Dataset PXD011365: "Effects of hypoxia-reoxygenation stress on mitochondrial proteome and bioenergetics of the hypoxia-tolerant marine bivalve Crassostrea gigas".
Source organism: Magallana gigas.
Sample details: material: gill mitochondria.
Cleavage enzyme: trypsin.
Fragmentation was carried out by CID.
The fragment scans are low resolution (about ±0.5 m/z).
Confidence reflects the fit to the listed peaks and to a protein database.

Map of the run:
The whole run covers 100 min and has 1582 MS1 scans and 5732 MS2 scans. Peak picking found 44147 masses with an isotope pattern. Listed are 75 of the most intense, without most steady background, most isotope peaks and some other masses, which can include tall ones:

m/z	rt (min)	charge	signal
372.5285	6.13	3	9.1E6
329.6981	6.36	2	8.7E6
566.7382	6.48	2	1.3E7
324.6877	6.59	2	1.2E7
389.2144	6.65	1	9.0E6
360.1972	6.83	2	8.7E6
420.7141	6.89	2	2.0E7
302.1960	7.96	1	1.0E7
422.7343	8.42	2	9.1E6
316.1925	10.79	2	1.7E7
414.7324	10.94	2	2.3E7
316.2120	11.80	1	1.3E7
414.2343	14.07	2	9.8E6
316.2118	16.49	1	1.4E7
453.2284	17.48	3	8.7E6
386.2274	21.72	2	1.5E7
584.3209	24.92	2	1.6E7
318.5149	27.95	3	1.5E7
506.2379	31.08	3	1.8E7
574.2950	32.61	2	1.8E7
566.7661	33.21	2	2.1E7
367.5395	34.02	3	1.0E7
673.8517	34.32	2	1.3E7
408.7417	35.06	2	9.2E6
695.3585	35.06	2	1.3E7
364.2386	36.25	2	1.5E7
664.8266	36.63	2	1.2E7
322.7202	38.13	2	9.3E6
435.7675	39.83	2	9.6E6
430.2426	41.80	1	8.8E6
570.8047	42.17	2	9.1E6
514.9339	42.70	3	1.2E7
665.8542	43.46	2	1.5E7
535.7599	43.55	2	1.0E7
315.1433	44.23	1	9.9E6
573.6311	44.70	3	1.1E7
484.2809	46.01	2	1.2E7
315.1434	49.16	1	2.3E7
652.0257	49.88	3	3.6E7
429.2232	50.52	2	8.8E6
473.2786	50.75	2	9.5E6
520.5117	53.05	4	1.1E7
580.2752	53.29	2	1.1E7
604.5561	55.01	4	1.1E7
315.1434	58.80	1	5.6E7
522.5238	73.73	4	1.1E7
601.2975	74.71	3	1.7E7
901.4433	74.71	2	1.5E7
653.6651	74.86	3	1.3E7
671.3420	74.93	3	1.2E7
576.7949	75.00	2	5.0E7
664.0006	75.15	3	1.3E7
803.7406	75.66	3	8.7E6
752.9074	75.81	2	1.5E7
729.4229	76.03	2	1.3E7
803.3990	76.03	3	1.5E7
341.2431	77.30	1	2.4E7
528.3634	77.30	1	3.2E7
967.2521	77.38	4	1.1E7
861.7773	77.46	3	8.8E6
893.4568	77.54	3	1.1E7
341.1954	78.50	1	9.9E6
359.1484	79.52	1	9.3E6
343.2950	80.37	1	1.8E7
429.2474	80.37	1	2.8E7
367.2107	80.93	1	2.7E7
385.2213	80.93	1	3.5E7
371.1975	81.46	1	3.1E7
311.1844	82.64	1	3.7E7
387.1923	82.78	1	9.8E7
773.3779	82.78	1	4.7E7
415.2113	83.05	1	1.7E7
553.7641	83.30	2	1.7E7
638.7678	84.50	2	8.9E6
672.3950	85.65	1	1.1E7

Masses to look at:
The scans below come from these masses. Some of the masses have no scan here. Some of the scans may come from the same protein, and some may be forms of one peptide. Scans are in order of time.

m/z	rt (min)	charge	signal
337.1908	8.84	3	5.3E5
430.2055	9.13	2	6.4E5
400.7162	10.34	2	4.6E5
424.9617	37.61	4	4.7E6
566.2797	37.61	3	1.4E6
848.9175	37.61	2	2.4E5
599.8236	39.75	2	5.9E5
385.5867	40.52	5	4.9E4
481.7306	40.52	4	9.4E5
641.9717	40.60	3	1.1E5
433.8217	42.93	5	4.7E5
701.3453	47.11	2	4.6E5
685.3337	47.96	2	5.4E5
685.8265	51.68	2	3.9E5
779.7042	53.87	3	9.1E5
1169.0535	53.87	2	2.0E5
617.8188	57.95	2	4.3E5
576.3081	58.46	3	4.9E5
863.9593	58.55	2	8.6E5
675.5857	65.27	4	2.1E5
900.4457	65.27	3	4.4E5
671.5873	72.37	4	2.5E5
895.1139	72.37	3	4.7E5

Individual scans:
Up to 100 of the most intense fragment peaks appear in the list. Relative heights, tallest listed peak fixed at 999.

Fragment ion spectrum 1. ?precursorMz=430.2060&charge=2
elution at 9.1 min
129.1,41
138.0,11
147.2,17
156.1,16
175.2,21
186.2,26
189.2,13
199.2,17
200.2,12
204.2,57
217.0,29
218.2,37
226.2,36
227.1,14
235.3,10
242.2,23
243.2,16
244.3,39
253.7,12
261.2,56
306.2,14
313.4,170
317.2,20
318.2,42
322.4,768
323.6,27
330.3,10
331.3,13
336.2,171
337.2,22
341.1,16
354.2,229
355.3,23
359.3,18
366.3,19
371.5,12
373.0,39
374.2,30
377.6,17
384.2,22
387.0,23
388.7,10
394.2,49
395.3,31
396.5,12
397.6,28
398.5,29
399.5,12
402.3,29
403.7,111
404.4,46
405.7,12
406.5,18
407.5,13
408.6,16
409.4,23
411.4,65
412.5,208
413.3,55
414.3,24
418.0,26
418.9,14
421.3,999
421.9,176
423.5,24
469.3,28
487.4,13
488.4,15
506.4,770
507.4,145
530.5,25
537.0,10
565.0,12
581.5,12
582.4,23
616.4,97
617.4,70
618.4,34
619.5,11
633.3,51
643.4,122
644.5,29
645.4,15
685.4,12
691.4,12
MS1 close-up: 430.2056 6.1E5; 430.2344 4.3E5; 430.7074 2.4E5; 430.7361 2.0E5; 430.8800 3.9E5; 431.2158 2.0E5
Assignment: SEHPSFR (confidence 75%)
Protein: Transglutaminase-like domain-containing protein (A0A8W8ILL9, Magallana gigas), if the peptide is right
Fragment assignments: 175.2 y1 | 313.4 y5-H2O^2 | 322.4 y2 | 336.2 b3-H2O | 354.2 b3 | 355.3 b3 isotope | 409.4 y3 | 421.3 prec-H2O^2 | 506.4 y4 | 507.4 y4 isotope | 643.4 y5 | 644.5 y5 isotope

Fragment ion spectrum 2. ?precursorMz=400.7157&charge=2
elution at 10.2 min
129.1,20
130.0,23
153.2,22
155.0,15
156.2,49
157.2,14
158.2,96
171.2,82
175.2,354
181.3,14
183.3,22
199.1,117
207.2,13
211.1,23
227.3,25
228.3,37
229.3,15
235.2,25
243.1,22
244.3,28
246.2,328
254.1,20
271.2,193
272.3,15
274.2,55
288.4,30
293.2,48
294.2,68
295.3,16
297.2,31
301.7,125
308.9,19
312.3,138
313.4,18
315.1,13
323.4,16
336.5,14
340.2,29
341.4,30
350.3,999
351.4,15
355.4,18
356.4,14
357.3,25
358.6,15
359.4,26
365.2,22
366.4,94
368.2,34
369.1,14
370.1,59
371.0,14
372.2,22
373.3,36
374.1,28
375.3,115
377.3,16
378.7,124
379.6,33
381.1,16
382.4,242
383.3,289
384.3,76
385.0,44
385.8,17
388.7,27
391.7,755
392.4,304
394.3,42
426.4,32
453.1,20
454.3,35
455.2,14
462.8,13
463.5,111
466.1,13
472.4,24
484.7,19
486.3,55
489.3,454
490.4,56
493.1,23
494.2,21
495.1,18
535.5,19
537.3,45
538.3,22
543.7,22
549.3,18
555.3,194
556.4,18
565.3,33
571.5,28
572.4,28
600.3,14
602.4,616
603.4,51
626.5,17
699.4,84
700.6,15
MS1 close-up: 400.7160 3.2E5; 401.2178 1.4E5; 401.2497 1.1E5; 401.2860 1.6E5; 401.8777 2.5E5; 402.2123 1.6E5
Assignment: TPLNEAR (confidence 99%)
Protein: Contactin (A0A8W8NK61, Magallana gigas)
Fragment assignments: 158.2 y1-NH3 | 171.2 a2 | 175.2 y1 | 199.1 b2 | 246.2 y2 | 294.2 b3-H2O | 301.7 y5^2 | 312.3 b3 | 350.3 y6^2 | 357.3 y3-H2O | 375.3 y3 | 391.7 prec-H2O^2 | 426.4 b4 | 489.3 y4 | 490.4 y4 isotope | 537.3 b5-H2O | 555.3 b5 | 556.4 b5 isotope | 602.4 y5 | 603.4 y5 isotope | 699.4 y6 | 700.6 y6 isotope

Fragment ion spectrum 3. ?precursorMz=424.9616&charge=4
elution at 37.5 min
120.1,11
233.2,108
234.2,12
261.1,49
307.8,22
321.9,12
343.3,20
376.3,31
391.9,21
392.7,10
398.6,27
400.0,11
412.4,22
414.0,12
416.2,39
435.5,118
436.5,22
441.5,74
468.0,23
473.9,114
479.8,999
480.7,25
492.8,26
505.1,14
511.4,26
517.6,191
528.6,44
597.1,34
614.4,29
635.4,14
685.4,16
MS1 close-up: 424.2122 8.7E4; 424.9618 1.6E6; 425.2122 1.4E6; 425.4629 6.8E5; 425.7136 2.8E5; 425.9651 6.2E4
Assignment: FIDEHAISVASQDHK (confidence 99%)
Protein: Transglutaminase-like domain-containing protein (A0A8W8ILL9, Magallana gigas)
Fragment assignments: 233.2 a2 | 261.1 b2 | 307.8 y5^2 | 343.3 y6^2 | 376.3 b3 | 473.9 y13-H2O^3 or y13-NH3^3 | 479.8 y13^3 | 492.8 y9^2 | 517.6 y14^3 or b14^3 | 528.6 y10^2 | 597.1 y11^2 | 614.4 y5 | 685.4 y6

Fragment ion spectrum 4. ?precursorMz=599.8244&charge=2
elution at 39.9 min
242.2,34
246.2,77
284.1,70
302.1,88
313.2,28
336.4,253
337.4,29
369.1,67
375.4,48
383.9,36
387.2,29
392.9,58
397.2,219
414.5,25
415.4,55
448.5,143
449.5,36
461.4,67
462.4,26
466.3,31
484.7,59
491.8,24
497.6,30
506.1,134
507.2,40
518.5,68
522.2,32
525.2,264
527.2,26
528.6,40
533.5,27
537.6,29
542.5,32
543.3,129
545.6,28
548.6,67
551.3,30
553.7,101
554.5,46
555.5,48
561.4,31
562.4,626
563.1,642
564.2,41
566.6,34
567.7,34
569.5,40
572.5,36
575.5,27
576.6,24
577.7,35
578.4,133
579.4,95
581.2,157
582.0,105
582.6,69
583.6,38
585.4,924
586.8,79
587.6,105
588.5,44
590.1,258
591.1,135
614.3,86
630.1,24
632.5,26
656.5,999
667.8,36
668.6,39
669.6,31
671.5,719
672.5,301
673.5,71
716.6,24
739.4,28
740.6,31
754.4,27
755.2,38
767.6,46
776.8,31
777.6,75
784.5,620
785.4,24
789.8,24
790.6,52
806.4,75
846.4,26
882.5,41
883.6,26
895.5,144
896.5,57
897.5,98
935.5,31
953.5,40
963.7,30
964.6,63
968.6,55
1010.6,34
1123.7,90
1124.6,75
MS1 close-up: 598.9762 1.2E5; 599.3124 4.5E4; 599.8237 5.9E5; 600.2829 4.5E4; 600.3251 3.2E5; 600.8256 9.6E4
Assignment: ETALQAPLEAR (confidence 99%)
Protein: von Willebrand factor A domain-containing protein 3B (CGI_10014264, K1QR88, Magallana gigas)
Fragment assignments: 246.2 y2 | 284.1 b3-H2O | 302.1 b3 | 397.2 b4-H2O | 415.4 b4 | 543.3 b5 | 585.4 y5 | 614.3 b6 | 656.5 y6 | 784.5 y7 | 785.4 y7 isotope | 897.5 y8 | 935.5 b9-H2O | 968.6 y9

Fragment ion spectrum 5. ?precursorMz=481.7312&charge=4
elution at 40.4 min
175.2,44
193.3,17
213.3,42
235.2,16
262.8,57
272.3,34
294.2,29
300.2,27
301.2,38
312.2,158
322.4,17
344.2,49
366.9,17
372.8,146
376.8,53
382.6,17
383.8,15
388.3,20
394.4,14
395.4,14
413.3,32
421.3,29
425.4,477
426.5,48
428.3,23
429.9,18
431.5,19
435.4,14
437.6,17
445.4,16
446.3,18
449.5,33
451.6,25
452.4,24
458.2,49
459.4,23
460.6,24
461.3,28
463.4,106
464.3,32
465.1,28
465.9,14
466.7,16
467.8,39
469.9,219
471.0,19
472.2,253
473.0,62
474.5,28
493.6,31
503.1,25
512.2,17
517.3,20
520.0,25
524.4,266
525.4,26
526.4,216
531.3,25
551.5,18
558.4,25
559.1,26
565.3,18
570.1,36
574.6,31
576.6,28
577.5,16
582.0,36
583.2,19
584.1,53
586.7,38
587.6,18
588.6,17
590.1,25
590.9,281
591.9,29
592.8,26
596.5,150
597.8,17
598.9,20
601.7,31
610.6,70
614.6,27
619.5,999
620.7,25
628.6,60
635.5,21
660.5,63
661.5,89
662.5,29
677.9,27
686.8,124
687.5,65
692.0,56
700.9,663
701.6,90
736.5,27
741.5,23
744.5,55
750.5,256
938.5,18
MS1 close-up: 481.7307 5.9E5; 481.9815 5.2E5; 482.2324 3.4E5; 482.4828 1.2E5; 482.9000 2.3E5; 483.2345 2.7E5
Assignment: HNDRNDADLEGYVIHR (confidence 99%)
Protein: Transglutaminase-like domain-containing protein (A0A8W8ILL9, Magallana gigas)
Fragment assignments: 175.2 y1 | 312.2 y2 | 372.8 y6^2 | 425.4 y3 | 426.5 y3 isotope | 469.9 b8^2 | 524.4 y4 | 525.4 y4 isotope | 526.4 b9^2 | 590.9 b10^2 | 596.5 y15^3 | 619.5 b11^2 | 687.5 y5 | 700.9 b12^2 | 701.6 y12^2 | 744.5 y6 | 750.5 b13^2 | 938.5 b8

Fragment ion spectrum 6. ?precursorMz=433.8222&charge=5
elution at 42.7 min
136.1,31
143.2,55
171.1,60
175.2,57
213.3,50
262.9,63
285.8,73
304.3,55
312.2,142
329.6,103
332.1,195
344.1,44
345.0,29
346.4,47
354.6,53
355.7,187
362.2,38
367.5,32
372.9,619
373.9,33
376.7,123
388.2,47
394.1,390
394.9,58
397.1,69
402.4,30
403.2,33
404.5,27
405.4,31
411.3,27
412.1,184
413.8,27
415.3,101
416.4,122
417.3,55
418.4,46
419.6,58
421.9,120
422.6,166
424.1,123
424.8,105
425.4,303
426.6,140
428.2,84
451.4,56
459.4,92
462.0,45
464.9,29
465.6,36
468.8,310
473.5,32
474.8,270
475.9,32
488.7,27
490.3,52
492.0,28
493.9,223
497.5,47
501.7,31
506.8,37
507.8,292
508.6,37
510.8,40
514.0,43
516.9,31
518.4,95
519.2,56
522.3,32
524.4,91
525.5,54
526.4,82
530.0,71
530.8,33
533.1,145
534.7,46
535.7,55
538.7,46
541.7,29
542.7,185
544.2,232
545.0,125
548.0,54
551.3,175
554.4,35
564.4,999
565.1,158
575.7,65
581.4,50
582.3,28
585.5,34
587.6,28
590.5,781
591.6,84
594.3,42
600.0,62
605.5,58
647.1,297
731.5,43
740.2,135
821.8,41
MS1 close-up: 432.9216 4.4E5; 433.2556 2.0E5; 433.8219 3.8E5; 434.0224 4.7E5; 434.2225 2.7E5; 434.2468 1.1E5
Compared with scan 5, the neutral mass is about 241.18 Da heavier. Recurring here: that scan's y1, y2, y3, y4 and y6^2. Moved by the same mass, divided by the ion's charge: scan 5's b8^2 to 590.5 (b10^2 here), b9^2 to 647.1 (b11^2 here), b11^2 to 740.2 (b13^2 here).
Assignment: LKHNDRNDADLEGYVIHR (confidence 99%)
Protein: Transglutaminase-like domain-containing protein (A0A8W8ILL9, Magallana gigas)
Fragment assignments: 136.1 imm Y | 175.2 y1 | 312.2 y2 | 355.7 b9^3 | 372.9 y6^2 | 394.1 b10^3 | 425.4 y3 | 474.8 b12^3 | 493.9 y8^2 or b13^3 | 524.4 y4 | 533.1 b9^2 | 551.3 y9^2 | 590.5 b10^2 | 647.1 b11^2 | 740.2 b13^2

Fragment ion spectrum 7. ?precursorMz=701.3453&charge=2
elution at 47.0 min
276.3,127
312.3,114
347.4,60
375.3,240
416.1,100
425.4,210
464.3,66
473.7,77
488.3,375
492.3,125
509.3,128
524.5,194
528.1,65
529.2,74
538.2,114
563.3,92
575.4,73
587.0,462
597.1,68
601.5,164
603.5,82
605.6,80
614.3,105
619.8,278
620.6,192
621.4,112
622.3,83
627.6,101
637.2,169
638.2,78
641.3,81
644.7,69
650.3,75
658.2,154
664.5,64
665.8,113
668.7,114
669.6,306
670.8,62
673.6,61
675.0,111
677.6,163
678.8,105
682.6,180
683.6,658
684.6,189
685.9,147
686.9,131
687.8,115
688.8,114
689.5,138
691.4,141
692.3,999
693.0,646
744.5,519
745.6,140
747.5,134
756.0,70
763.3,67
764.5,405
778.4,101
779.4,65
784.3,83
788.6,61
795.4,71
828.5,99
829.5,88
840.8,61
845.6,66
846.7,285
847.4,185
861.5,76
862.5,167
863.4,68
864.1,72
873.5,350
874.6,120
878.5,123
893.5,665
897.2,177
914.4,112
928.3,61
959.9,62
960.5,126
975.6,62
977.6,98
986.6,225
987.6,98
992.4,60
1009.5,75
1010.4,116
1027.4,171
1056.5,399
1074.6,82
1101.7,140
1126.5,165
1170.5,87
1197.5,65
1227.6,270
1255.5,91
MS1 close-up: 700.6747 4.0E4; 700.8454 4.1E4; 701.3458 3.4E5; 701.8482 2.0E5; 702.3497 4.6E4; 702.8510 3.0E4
Against scan 5, the neutral mass is about 522.22 Da lighter. The peaks in common include that scan's y2, y3, y4 and y6. Moved by the same mass: that scan's b8 to 416.1 (b4 here).
Assignment: NDADLEGYVIHR (confidence 90%)
Protein: Transglutaminase-like domain-containing protein (A0A8W8ILL9, Magallana gigas)
Fragment assignments: 312.3 y2 | 416.1 b4 | 425.4 y3 | 524.5 y4 | 529.2 b5 | 587.0 y10^2 | 641.3 b6-NH3 | 669.6 y5-H2O | 670.8 y5-H2O isotope | 692.3 prec-H2O^2 | 744.5 y6 | 745.6 y6 isotope | 861.5 b8-NH3 | 873.5 y7 | 874.6 y7 isotope | 878.5 b8 | 960.5 b9-NH3 | 977.6 b9 | 986.6 y8 | 987.6 y8 isotope | 1101.7 y9 | 1227.6 b11

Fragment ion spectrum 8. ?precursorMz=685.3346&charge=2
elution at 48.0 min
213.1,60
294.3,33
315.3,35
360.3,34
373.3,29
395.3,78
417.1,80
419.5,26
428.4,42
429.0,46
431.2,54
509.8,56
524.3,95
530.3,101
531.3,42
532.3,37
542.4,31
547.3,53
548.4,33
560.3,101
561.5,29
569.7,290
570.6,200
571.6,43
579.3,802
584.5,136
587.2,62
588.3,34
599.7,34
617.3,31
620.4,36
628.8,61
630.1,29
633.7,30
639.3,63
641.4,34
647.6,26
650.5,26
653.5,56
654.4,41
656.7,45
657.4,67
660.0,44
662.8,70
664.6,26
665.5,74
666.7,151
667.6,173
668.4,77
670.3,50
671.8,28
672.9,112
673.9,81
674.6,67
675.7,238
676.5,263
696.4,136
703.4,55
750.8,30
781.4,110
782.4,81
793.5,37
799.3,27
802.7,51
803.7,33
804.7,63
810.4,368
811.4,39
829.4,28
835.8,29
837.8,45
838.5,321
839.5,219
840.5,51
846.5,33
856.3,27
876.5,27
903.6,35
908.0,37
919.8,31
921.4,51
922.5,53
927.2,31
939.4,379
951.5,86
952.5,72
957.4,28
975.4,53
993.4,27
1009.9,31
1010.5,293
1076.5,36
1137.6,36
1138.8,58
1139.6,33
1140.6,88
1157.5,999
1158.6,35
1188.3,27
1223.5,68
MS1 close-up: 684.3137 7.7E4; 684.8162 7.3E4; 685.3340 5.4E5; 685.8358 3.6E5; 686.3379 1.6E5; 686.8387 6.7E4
Assignment: IVFAENGDETFK (confidence 99%)
Protein: Transglutaminase-like domain-containing protein (A0A8W8ILL9, Magallana gigas)
Fragment assignments: 213.1 b2 | 294.3 y2 | 360.3 b3 | 395.3 y3 | 431.2 b4 | 524.3 y4 | 542.4 b5-H2O | 560.3 b5 | 579.3 y10^2 | 639.3 y5 | 676.5 prec-H2O^2 | 696.4 y6 | 810.4 y7 | 811.4 y7 isotope | 829.4 b8-NH3 | 846.5 b8 | 921.4 y8-H2O | 939.4 y8 | 957.4 b9-H2O | 975.4 b9 | 1010.5 y9 | 1076.5 b10 | 1140.6 y10-NH3 | 1157.5 y10 | 1158.6 y10 isotope | 1223.5 b11

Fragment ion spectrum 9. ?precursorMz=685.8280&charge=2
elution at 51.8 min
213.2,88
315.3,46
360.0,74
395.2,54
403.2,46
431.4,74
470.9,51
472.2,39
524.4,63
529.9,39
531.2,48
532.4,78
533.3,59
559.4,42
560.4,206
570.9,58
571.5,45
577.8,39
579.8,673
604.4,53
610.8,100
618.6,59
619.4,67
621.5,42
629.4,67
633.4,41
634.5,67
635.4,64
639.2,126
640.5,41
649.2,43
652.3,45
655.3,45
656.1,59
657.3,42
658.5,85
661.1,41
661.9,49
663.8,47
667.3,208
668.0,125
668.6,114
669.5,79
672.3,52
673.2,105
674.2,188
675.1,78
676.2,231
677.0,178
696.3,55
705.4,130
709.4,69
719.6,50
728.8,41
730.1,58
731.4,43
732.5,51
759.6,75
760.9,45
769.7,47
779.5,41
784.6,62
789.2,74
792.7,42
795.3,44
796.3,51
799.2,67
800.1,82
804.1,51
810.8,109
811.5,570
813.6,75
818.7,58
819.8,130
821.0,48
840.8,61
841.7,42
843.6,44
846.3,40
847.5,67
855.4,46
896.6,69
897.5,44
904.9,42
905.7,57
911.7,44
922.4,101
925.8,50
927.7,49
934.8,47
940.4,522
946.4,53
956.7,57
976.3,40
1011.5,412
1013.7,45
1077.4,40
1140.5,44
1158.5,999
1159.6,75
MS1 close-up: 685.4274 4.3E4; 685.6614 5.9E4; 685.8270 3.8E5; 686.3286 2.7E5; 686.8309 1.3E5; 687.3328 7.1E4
Compared with scan 8, the neutral mass is about 0.99 Da heavier. Shared peaks include scan 8's b2, b5, y3, y4, y5, y6 and y10^2.
Assignment: IVFAEN[+0.9840]GDETFK (confidence 98%)
Protein: Transglutaminase-like domain-containing protein (A0A8W8ILL9, Magallana gigas)
Fragment assignments: 213.2 b2 | 395.2 y3 | 524.4 y4 | 532.4 a5 | 560.4 b5 | 579.8 y10^2 | 639.2 y5 | 658.5 b6-NH3 | 696.3 y6 | 811.5 y7 | 847.5 b8 | 922.4 y8-H2O | 940.4 y8 | 1011.5 y9 | 1140.5 y10-H2O | 1158.5 y10 | 1159.6 y10 isotope

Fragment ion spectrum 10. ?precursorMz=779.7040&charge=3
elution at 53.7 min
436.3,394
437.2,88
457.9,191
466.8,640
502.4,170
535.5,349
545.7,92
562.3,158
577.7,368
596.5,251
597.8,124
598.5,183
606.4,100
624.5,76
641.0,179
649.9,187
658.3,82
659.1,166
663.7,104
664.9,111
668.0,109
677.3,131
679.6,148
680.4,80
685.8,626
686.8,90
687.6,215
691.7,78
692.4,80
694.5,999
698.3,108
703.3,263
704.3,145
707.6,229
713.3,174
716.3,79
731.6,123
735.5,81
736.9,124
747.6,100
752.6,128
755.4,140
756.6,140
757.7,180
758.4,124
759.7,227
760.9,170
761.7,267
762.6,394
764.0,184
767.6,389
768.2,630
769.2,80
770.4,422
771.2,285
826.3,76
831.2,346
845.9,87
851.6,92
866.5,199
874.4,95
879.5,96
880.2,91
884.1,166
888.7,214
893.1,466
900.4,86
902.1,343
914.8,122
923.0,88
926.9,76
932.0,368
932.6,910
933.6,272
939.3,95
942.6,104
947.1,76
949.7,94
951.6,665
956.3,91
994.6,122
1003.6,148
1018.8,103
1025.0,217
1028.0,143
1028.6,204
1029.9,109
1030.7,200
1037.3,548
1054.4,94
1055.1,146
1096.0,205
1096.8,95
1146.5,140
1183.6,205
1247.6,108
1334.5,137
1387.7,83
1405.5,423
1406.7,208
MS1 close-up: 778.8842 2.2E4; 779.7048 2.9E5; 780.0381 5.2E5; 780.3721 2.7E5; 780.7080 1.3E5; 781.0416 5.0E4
Assignment: YTPLSDPQDETSAPQTAVFNR (confidence 99%)
Protein: G8 domain-containing protein (A0A8W8MA09, Magallana gigas)
Fragment assignments: 436.3 y3 | 437.2 y3 isotope | 466.8 y8^2 | 535.5 y4 | 562.3 b5 | 596.5 y11^2 | 606.4 y5 | 624.5 b11^2 | 668.0 b12^2 | 677.3 b6 | 694.5 b13-H2O^2 | 703.3 b13^2 | 707.6 y6 | 831.2 y15^2 | 866.5 b16^2 | 888.7 y16^2 | 893.1 b17-H2O^2 | 902.1 b17^2 | 932.0 y17^2 | 932.6 y8 | 933.6 y8 isotope | 951.6 b18^2 | 1003.6 y9 | 1025.0 b19^2 | 1037.3 y19^2 | 1146.5 b10 | 1247.6 b11 | 1405.5 b13 | 1406.7 b13 isotope

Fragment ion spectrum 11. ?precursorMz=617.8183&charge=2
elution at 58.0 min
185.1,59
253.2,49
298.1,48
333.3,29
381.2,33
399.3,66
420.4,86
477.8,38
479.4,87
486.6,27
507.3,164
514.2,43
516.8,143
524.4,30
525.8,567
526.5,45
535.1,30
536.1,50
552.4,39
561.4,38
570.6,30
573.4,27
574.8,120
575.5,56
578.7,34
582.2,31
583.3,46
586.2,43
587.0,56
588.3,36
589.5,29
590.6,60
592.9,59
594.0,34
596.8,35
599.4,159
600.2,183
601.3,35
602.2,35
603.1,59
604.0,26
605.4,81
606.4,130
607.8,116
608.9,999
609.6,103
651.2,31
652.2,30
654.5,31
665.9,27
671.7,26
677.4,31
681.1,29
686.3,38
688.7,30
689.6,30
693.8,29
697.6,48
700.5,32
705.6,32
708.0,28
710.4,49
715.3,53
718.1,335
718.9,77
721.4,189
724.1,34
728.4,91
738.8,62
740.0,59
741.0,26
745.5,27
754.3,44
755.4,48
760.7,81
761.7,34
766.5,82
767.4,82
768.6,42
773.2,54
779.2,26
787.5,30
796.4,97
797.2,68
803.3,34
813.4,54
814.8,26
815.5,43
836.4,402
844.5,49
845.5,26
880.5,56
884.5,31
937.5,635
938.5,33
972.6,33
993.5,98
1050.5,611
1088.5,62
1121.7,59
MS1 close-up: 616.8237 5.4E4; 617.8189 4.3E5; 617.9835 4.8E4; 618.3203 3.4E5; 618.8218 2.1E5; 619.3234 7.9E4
Assignment: LALTDDVSSWK (confidence 99%)
Protein: G8 domain-containing protein (A0A8W8MA09, Magallana gigas)
Fragment assignments: 185.1 b2 | 333.3 y2 | 381.2 b4-H2O | 399.3 b4 | 420.4 y3 | 507.3 y4 | 514.2 b5 | 516.8 y9-H2O^2 | 525.8 y9^2 | 606.4 y5 | 608.9 prec-H2O^2 | 700.5 a7 | 710.4 b7-H2O | 721.4 y6 | 728.4 b7 | 787.5 a8 | 815.5 b8 | 836.4 y7 | 884.5 b9-H2O | 937.5 y8 | 938.5 y8 isotope | 1050.5 y9 | 1088.5 b10

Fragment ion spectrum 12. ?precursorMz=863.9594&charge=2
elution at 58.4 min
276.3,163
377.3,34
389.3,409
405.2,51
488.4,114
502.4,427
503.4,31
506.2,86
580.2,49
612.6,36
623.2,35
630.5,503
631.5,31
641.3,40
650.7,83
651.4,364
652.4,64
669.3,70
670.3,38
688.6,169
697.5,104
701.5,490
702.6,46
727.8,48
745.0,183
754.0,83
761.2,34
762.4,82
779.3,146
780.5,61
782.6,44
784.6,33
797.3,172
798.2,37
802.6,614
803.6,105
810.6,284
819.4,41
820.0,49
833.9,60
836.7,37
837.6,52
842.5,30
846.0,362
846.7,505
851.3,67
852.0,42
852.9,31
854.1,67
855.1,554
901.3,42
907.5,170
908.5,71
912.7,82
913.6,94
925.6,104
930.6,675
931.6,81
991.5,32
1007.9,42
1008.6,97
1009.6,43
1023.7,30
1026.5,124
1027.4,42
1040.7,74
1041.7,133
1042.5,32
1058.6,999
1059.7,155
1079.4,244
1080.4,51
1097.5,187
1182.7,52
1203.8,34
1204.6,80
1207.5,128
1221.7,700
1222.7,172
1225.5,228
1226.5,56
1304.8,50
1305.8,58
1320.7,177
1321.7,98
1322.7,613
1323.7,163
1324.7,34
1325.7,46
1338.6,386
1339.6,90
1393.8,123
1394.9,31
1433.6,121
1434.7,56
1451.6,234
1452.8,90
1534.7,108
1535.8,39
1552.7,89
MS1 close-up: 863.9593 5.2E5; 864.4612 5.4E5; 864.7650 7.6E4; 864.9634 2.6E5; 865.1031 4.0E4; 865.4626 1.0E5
Assignment: YGLATYQQTAQILTR (confidence 99%)
Protein: Transglutaminase-like domain-containing protein (A0A8W8ILL9, Magallana gigas)
Fragment assignments: 276.3 y2 | 377.3 a4 | 389.3 y3 | 405.2 b4 | 488.4 b5-H2O | 502.4 y4 | 503.4 y4 isotope | 506.2 b5 | 612.6 y5-H2O | 630.5 y5 | 631.5 y5 isotope | 641.3 a6 | 651.4 b6-H2O | 652.4 b6-H2O isotope | 669.3 b6 | 670.3 b6 isotope | 688.6 y12-H2O^2 | 697.5 y12^2 | 701.5 y6 | 702.6 y6 isotope | 745.0 y13-H2O^2 | 754.0 y13^2 | 779.3 b7-H2O | 782.6 y14^2 | 784.6 y7-H2O | 797.3 b7 | 798.2 b7 isotope | 802.6 y7 | 803.6 y7 isotope | 855.1 prec-H2O^2 | 907.5 b8-H2O | 913.6 y8-NH3 | 925.6 b8 | 930.6 y8 | 931.6 y8 isotope | 1008.6 b9-H2O | 1026.5 b9 | 1027.4 b9 isotope | 1040.7 y9-H2O | 1041.7 y9-NH3 | 1042.5 y9-NH3 isotope | 1058.6 y9 | 1059.7 y9 isotope | 1079.4 b10-H2O | 1097.5 b10 | 1203.8 y10-H2O | 1204.6 y10-NH3 | 1207.5 b11-H2O | 1221.7 y10 | 1222.7 y10 isotope | 1225.5 b11 | 1226.5 b11 isotope | 1304.8 y11-H2O | 1305.8 y11-NH3 | 1320.7 b12-H2O | 1322.7 y11 | 1323.7 y11 isotope | 1338.6 b12 | 1339.6 b12 isotope | 1393.8 y12 | 1394.9 y12 isotope | 1451.6 b13 | 1452.8 b13 isotope | 1552.7 b14

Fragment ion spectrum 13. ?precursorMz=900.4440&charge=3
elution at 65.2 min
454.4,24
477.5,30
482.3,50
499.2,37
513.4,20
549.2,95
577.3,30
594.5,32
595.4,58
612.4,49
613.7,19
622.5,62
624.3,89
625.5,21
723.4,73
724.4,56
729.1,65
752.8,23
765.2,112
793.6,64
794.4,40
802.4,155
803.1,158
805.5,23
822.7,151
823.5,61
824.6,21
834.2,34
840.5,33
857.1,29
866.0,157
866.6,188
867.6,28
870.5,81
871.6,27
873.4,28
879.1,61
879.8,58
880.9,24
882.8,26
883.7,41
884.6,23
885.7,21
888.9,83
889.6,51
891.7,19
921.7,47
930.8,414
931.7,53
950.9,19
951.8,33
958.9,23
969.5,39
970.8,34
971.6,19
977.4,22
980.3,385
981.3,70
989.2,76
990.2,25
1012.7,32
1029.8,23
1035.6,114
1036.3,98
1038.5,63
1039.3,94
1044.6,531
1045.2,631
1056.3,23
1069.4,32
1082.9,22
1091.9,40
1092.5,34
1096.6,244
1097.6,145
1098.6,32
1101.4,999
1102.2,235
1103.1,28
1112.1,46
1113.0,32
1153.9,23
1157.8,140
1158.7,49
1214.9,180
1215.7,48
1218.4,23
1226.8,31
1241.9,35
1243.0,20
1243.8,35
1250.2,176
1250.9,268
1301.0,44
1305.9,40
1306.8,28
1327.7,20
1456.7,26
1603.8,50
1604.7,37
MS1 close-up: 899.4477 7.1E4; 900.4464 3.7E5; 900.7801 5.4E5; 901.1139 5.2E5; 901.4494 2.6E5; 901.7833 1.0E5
Assignment: VTANLIEVESDREM[+15.9949]PEFVFTQTK (confidence 99%)
Protein: Transglutaminase-like domain-containing protein (A0A8W8ILL9, Magallana gigas)
Fragment assignments: 482.3 b5-NH3 | 499.2 b5 | 595.4 b6-NH3 | 612.4 b6 | 624.3 y5 | 625.5 y5 isotope | 765.2 y12^2 | 802.4 b14^2 | 822.7 y13^2 | 840.5 b8 | 866.0 y14^2 | 870.5 y7 | 871.6 y7 isotope | 930.8 y15^2 | 969.5 b9 | 980.3 y16^2 | 1035.6 y17-H2O^2 | 1044.6 y17^2 | 1096.6 y9 | 1097.6 y9 isotope | 1101.4 y18^2 | 1112.1 b19^2 | 1157.8 y19^2 | 1214.9 y20^2 | 1250.2 y21^2 | 1327.7 b12 | 1456.7 b13 | 1603.8 b14 | 1604.7 b14 isotope

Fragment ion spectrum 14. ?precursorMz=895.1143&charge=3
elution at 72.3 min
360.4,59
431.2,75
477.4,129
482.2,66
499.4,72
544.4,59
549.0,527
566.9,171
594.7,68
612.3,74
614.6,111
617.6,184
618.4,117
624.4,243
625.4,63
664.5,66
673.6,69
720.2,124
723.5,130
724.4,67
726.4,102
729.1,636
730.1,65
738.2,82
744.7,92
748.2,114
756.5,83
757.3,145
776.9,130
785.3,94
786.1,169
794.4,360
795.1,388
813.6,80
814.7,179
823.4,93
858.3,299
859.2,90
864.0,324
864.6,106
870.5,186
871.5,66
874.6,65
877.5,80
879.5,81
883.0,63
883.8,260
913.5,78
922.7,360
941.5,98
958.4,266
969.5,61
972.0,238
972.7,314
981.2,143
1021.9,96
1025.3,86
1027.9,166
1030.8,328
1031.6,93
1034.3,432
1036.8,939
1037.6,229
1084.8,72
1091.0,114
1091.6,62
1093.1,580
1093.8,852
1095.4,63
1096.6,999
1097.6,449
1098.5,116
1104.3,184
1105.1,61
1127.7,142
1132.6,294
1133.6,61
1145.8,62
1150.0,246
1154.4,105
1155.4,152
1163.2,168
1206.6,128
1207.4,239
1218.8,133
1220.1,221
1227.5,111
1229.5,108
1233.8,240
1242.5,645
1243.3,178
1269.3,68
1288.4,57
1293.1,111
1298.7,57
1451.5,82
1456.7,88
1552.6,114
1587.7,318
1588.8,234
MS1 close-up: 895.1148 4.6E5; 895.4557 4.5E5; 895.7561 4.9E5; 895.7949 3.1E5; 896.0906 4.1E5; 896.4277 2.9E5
Compared with scan 13, the neutral mass is about 15.99 Da lighter. The peaks in common include that scan's b5, b6, b9, b13, y5, y7 and y9. Shifted by that mass, divided by the ion's charge: that scan's b14 to 1587.7, b14^2 to 794.4, b19^2 to 1104.3, y12^2 to 757.3, y13^2 to 814.7.
Assignment: VTANLIEVESDREMPEFVFTQTK (confidence 99%)
Protein: Transglutaminase-like domain-containing protein (A0A8W8ILL9, Magallana gigas)
Fragment assignments: 477.4 y4 | 482.2 b5-NH3 | 499.4 b5 | 549.0 y9^2 | 612.3 b6 | 614.6 y10^2 | 624.4 y5 | 625.4 y5 isotope | 664.5 b12^2 | 723.5 y6 | 729.1 b13^2 or y18^3 | 757.3 y12^2 | 794.4 b14^2 | 814.7 y13^2 | 823.4 b8-NH3 | 858.3 y14^2 | 870.5 y7 | 871.5 y7 isotope | 913.5 y15-H2O^2 | 922.7 y15^2 | 941.5 a9 | 969.5 b9 | 972.0 y16^2 or b17-H2O^2 | 981.2 b17^2 | 1030.8 b18^2 | 1036.8 y17^2 | 1093.1 y18^2 | 1096.6 y9 | 1097.6 y9 isotope | 1104.3 b19^2 | 1145.8 b20-H2O^2 | 1150.0 y19^2 | 1206.6 y20^2 | 1218.8 b21^2 | 1227.5 y10 | 1242.5 y21^2 | 1269.3 b22^2 | 1293.1 y22^2 | 1456.7 b13 | 1587.7 b14 | 1588.8 b14 isotope

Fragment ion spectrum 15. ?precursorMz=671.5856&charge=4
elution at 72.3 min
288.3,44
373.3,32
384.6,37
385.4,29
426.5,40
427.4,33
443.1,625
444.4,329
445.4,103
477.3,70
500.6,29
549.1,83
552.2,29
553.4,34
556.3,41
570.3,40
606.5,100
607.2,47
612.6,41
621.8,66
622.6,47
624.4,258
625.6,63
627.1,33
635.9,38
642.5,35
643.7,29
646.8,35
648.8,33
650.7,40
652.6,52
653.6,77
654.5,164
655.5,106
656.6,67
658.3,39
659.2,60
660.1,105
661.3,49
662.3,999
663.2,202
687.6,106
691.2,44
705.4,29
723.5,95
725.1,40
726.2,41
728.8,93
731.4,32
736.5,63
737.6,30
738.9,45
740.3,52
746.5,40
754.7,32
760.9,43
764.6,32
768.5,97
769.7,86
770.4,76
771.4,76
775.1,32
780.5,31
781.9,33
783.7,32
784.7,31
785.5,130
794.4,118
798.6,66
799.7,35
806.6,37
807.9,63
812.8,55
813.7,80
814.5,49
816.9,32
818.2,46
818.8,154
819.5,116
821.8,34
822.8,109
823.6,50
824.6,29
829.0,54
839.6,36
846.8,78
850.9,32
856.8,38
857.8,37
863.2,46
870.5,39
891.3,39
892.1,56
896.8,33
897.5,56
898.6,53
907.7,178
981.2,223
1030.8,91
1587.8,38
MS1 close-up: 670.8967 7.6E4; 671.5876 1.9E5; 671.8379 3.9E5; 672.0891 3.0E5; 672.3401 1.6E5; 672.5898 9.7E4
The same neutral mass as scan 14, at another charge and at about the same time. Shared peaks include scan 14's b14^2, b17^2, b18^2, y4, y5, y6, y7 and y9^2.
Assignment: VTANLIEVESDREMPEFVFTQTK (confidence 90%)
Protein: Transglutaminase-like domain-containing protein (A0A8W8ILL9, Magallana gigas)
Fragment assignments: 477.3 y4 | 549.1 y9^2 | 624.4 y5 | 625.6 y5 isotope | 705.4 y6-H2O | 723.5 y6 | 728.8 b13^2 | 785.5 b14-H2O^2 | 794.4 b14^2 | 870.5 y7 | 907.7 b16^2 | 981.2 b17^2 | 1030.8 b18^2 | 1587.8 b14

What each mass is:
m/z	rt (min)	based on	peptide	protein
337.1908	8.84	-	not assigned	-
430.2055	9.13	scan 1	SEHPSFR (uncertain)	Transglutaminase-like domain-containing protein (A0A8W8ILL9), if the peptide is right
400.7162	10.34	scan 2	TPLNEAR	Contactin (A0A8W8NK61)
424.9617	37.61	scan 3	FIDEHAISVASQDHK	Transglutaminase-like domain-containing protein (A0A8W8ILL9)
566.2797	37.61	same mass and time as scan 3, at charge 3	FIDEHAISVASQDHK	Transglutaminase-like domain-containing protein (A0A8W8ILL9)
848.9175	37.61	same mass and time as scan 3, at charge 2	FIDEHAISVASQDHK	Transglutaminase-like domain-containing protein (A0A8W8ILL9)
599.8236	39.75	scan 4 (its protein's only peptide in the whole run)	ETALQAPLEAR	von Willebrand factor A domain-containing protein 3B (K1QR88) (rests on one peptide)
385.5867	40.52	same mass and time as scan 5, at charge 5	HNDRNDADLEGYVIHR	Transglutaminase-like domain-containing protein (A0A8W8ILL9)
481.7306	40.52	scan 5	HNDRNDADLEGYVIHR	Transglutaminase-like domain-containing protein (A0A8W8ILL9)
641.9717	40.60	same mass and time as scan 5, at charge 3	HNDRNDADLEGYVIHR	Transglutaminase-like domain-containing protein (A0A8W8ILL9)
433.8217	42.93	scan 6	LKHNDRNDADLEGYVIHR	Transglutaminase-like domain-containing protein (A0A8W8ILL9)
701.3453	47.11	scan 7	NDADLEGYVIHR	Transglutaminase-like domain-containing protein (A0A8W8ILL9)
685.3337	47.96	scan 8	IVFAENGDETFK	Transglutaminase-like domain-containing protein (A0A8W8ILL9)
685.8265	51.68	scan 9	IVFAEN[+0.9840]GDETFK	Transglutaminase-like domain-containing protein (A0A8W8ILL9)
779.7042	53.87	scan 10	YTPLSDPQDETSAPQTAVFNR	G8 domain-containing protein (A0A8W8MA09)
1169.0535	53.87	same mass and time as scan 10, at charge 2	YTPLSDPQDETSAPQTAVFNR	G8 domain-containing protein (A0A8W8MA09)
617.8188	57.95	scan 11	LALTDDVSSWK	G8 domain-containing protein (A0A8W8MA09)
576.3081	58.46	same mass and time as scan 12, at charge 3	YGLATYQQTAQILTR	Transglutaminase-like domain-containing protein (A0A8W8ILL9)
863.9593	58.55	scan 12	YGLATYQQTAQILTR	Transglutaminase-like domain-containing protein (A0A8W8ILL9)
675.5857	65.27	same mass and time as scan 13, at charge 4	VTANLIEVESDREM[+15.9949]PEFVFTQTK	Transglutaminase-like domain-containing protein (A0A8W8ILL9)
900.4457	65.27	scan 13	VTANLIEVESDREM[+15.9949]PEFVFTQTK	Transglutaminase-like domain-containing protein (A0A8W8ILL9)
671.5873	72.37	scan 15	VTANLIEVESDREMPEFVFTQTK	Transglutaminase-like domain-containing protein (A0A8W8ILL9)
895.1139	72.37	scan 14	VTANLIEVESDREMPEFVFTQTK	Transglutaminase-like domain-containing protein (A0A8W8ILL9)

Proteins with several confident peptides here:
- Scans 3, 5, 6, 7, 8, 9, 12, 13, 14 and 15: 7 peptides of Transglutaminase-like domain-containing protein (A0A8W8ILL9, Magallana gigas). These scans cover residues 41-55, 283-294, 991-1005, 1025-1042 and 1143-1165 of its 1313 residues. Scan 1 may belong here too.
- Scans 10 and 11: 2 peptides of G8 domain-containing protein (A0A8W8MA09, Magallana gigas). These scans cover residues 353-363 and 644-664 of its 1098 residues.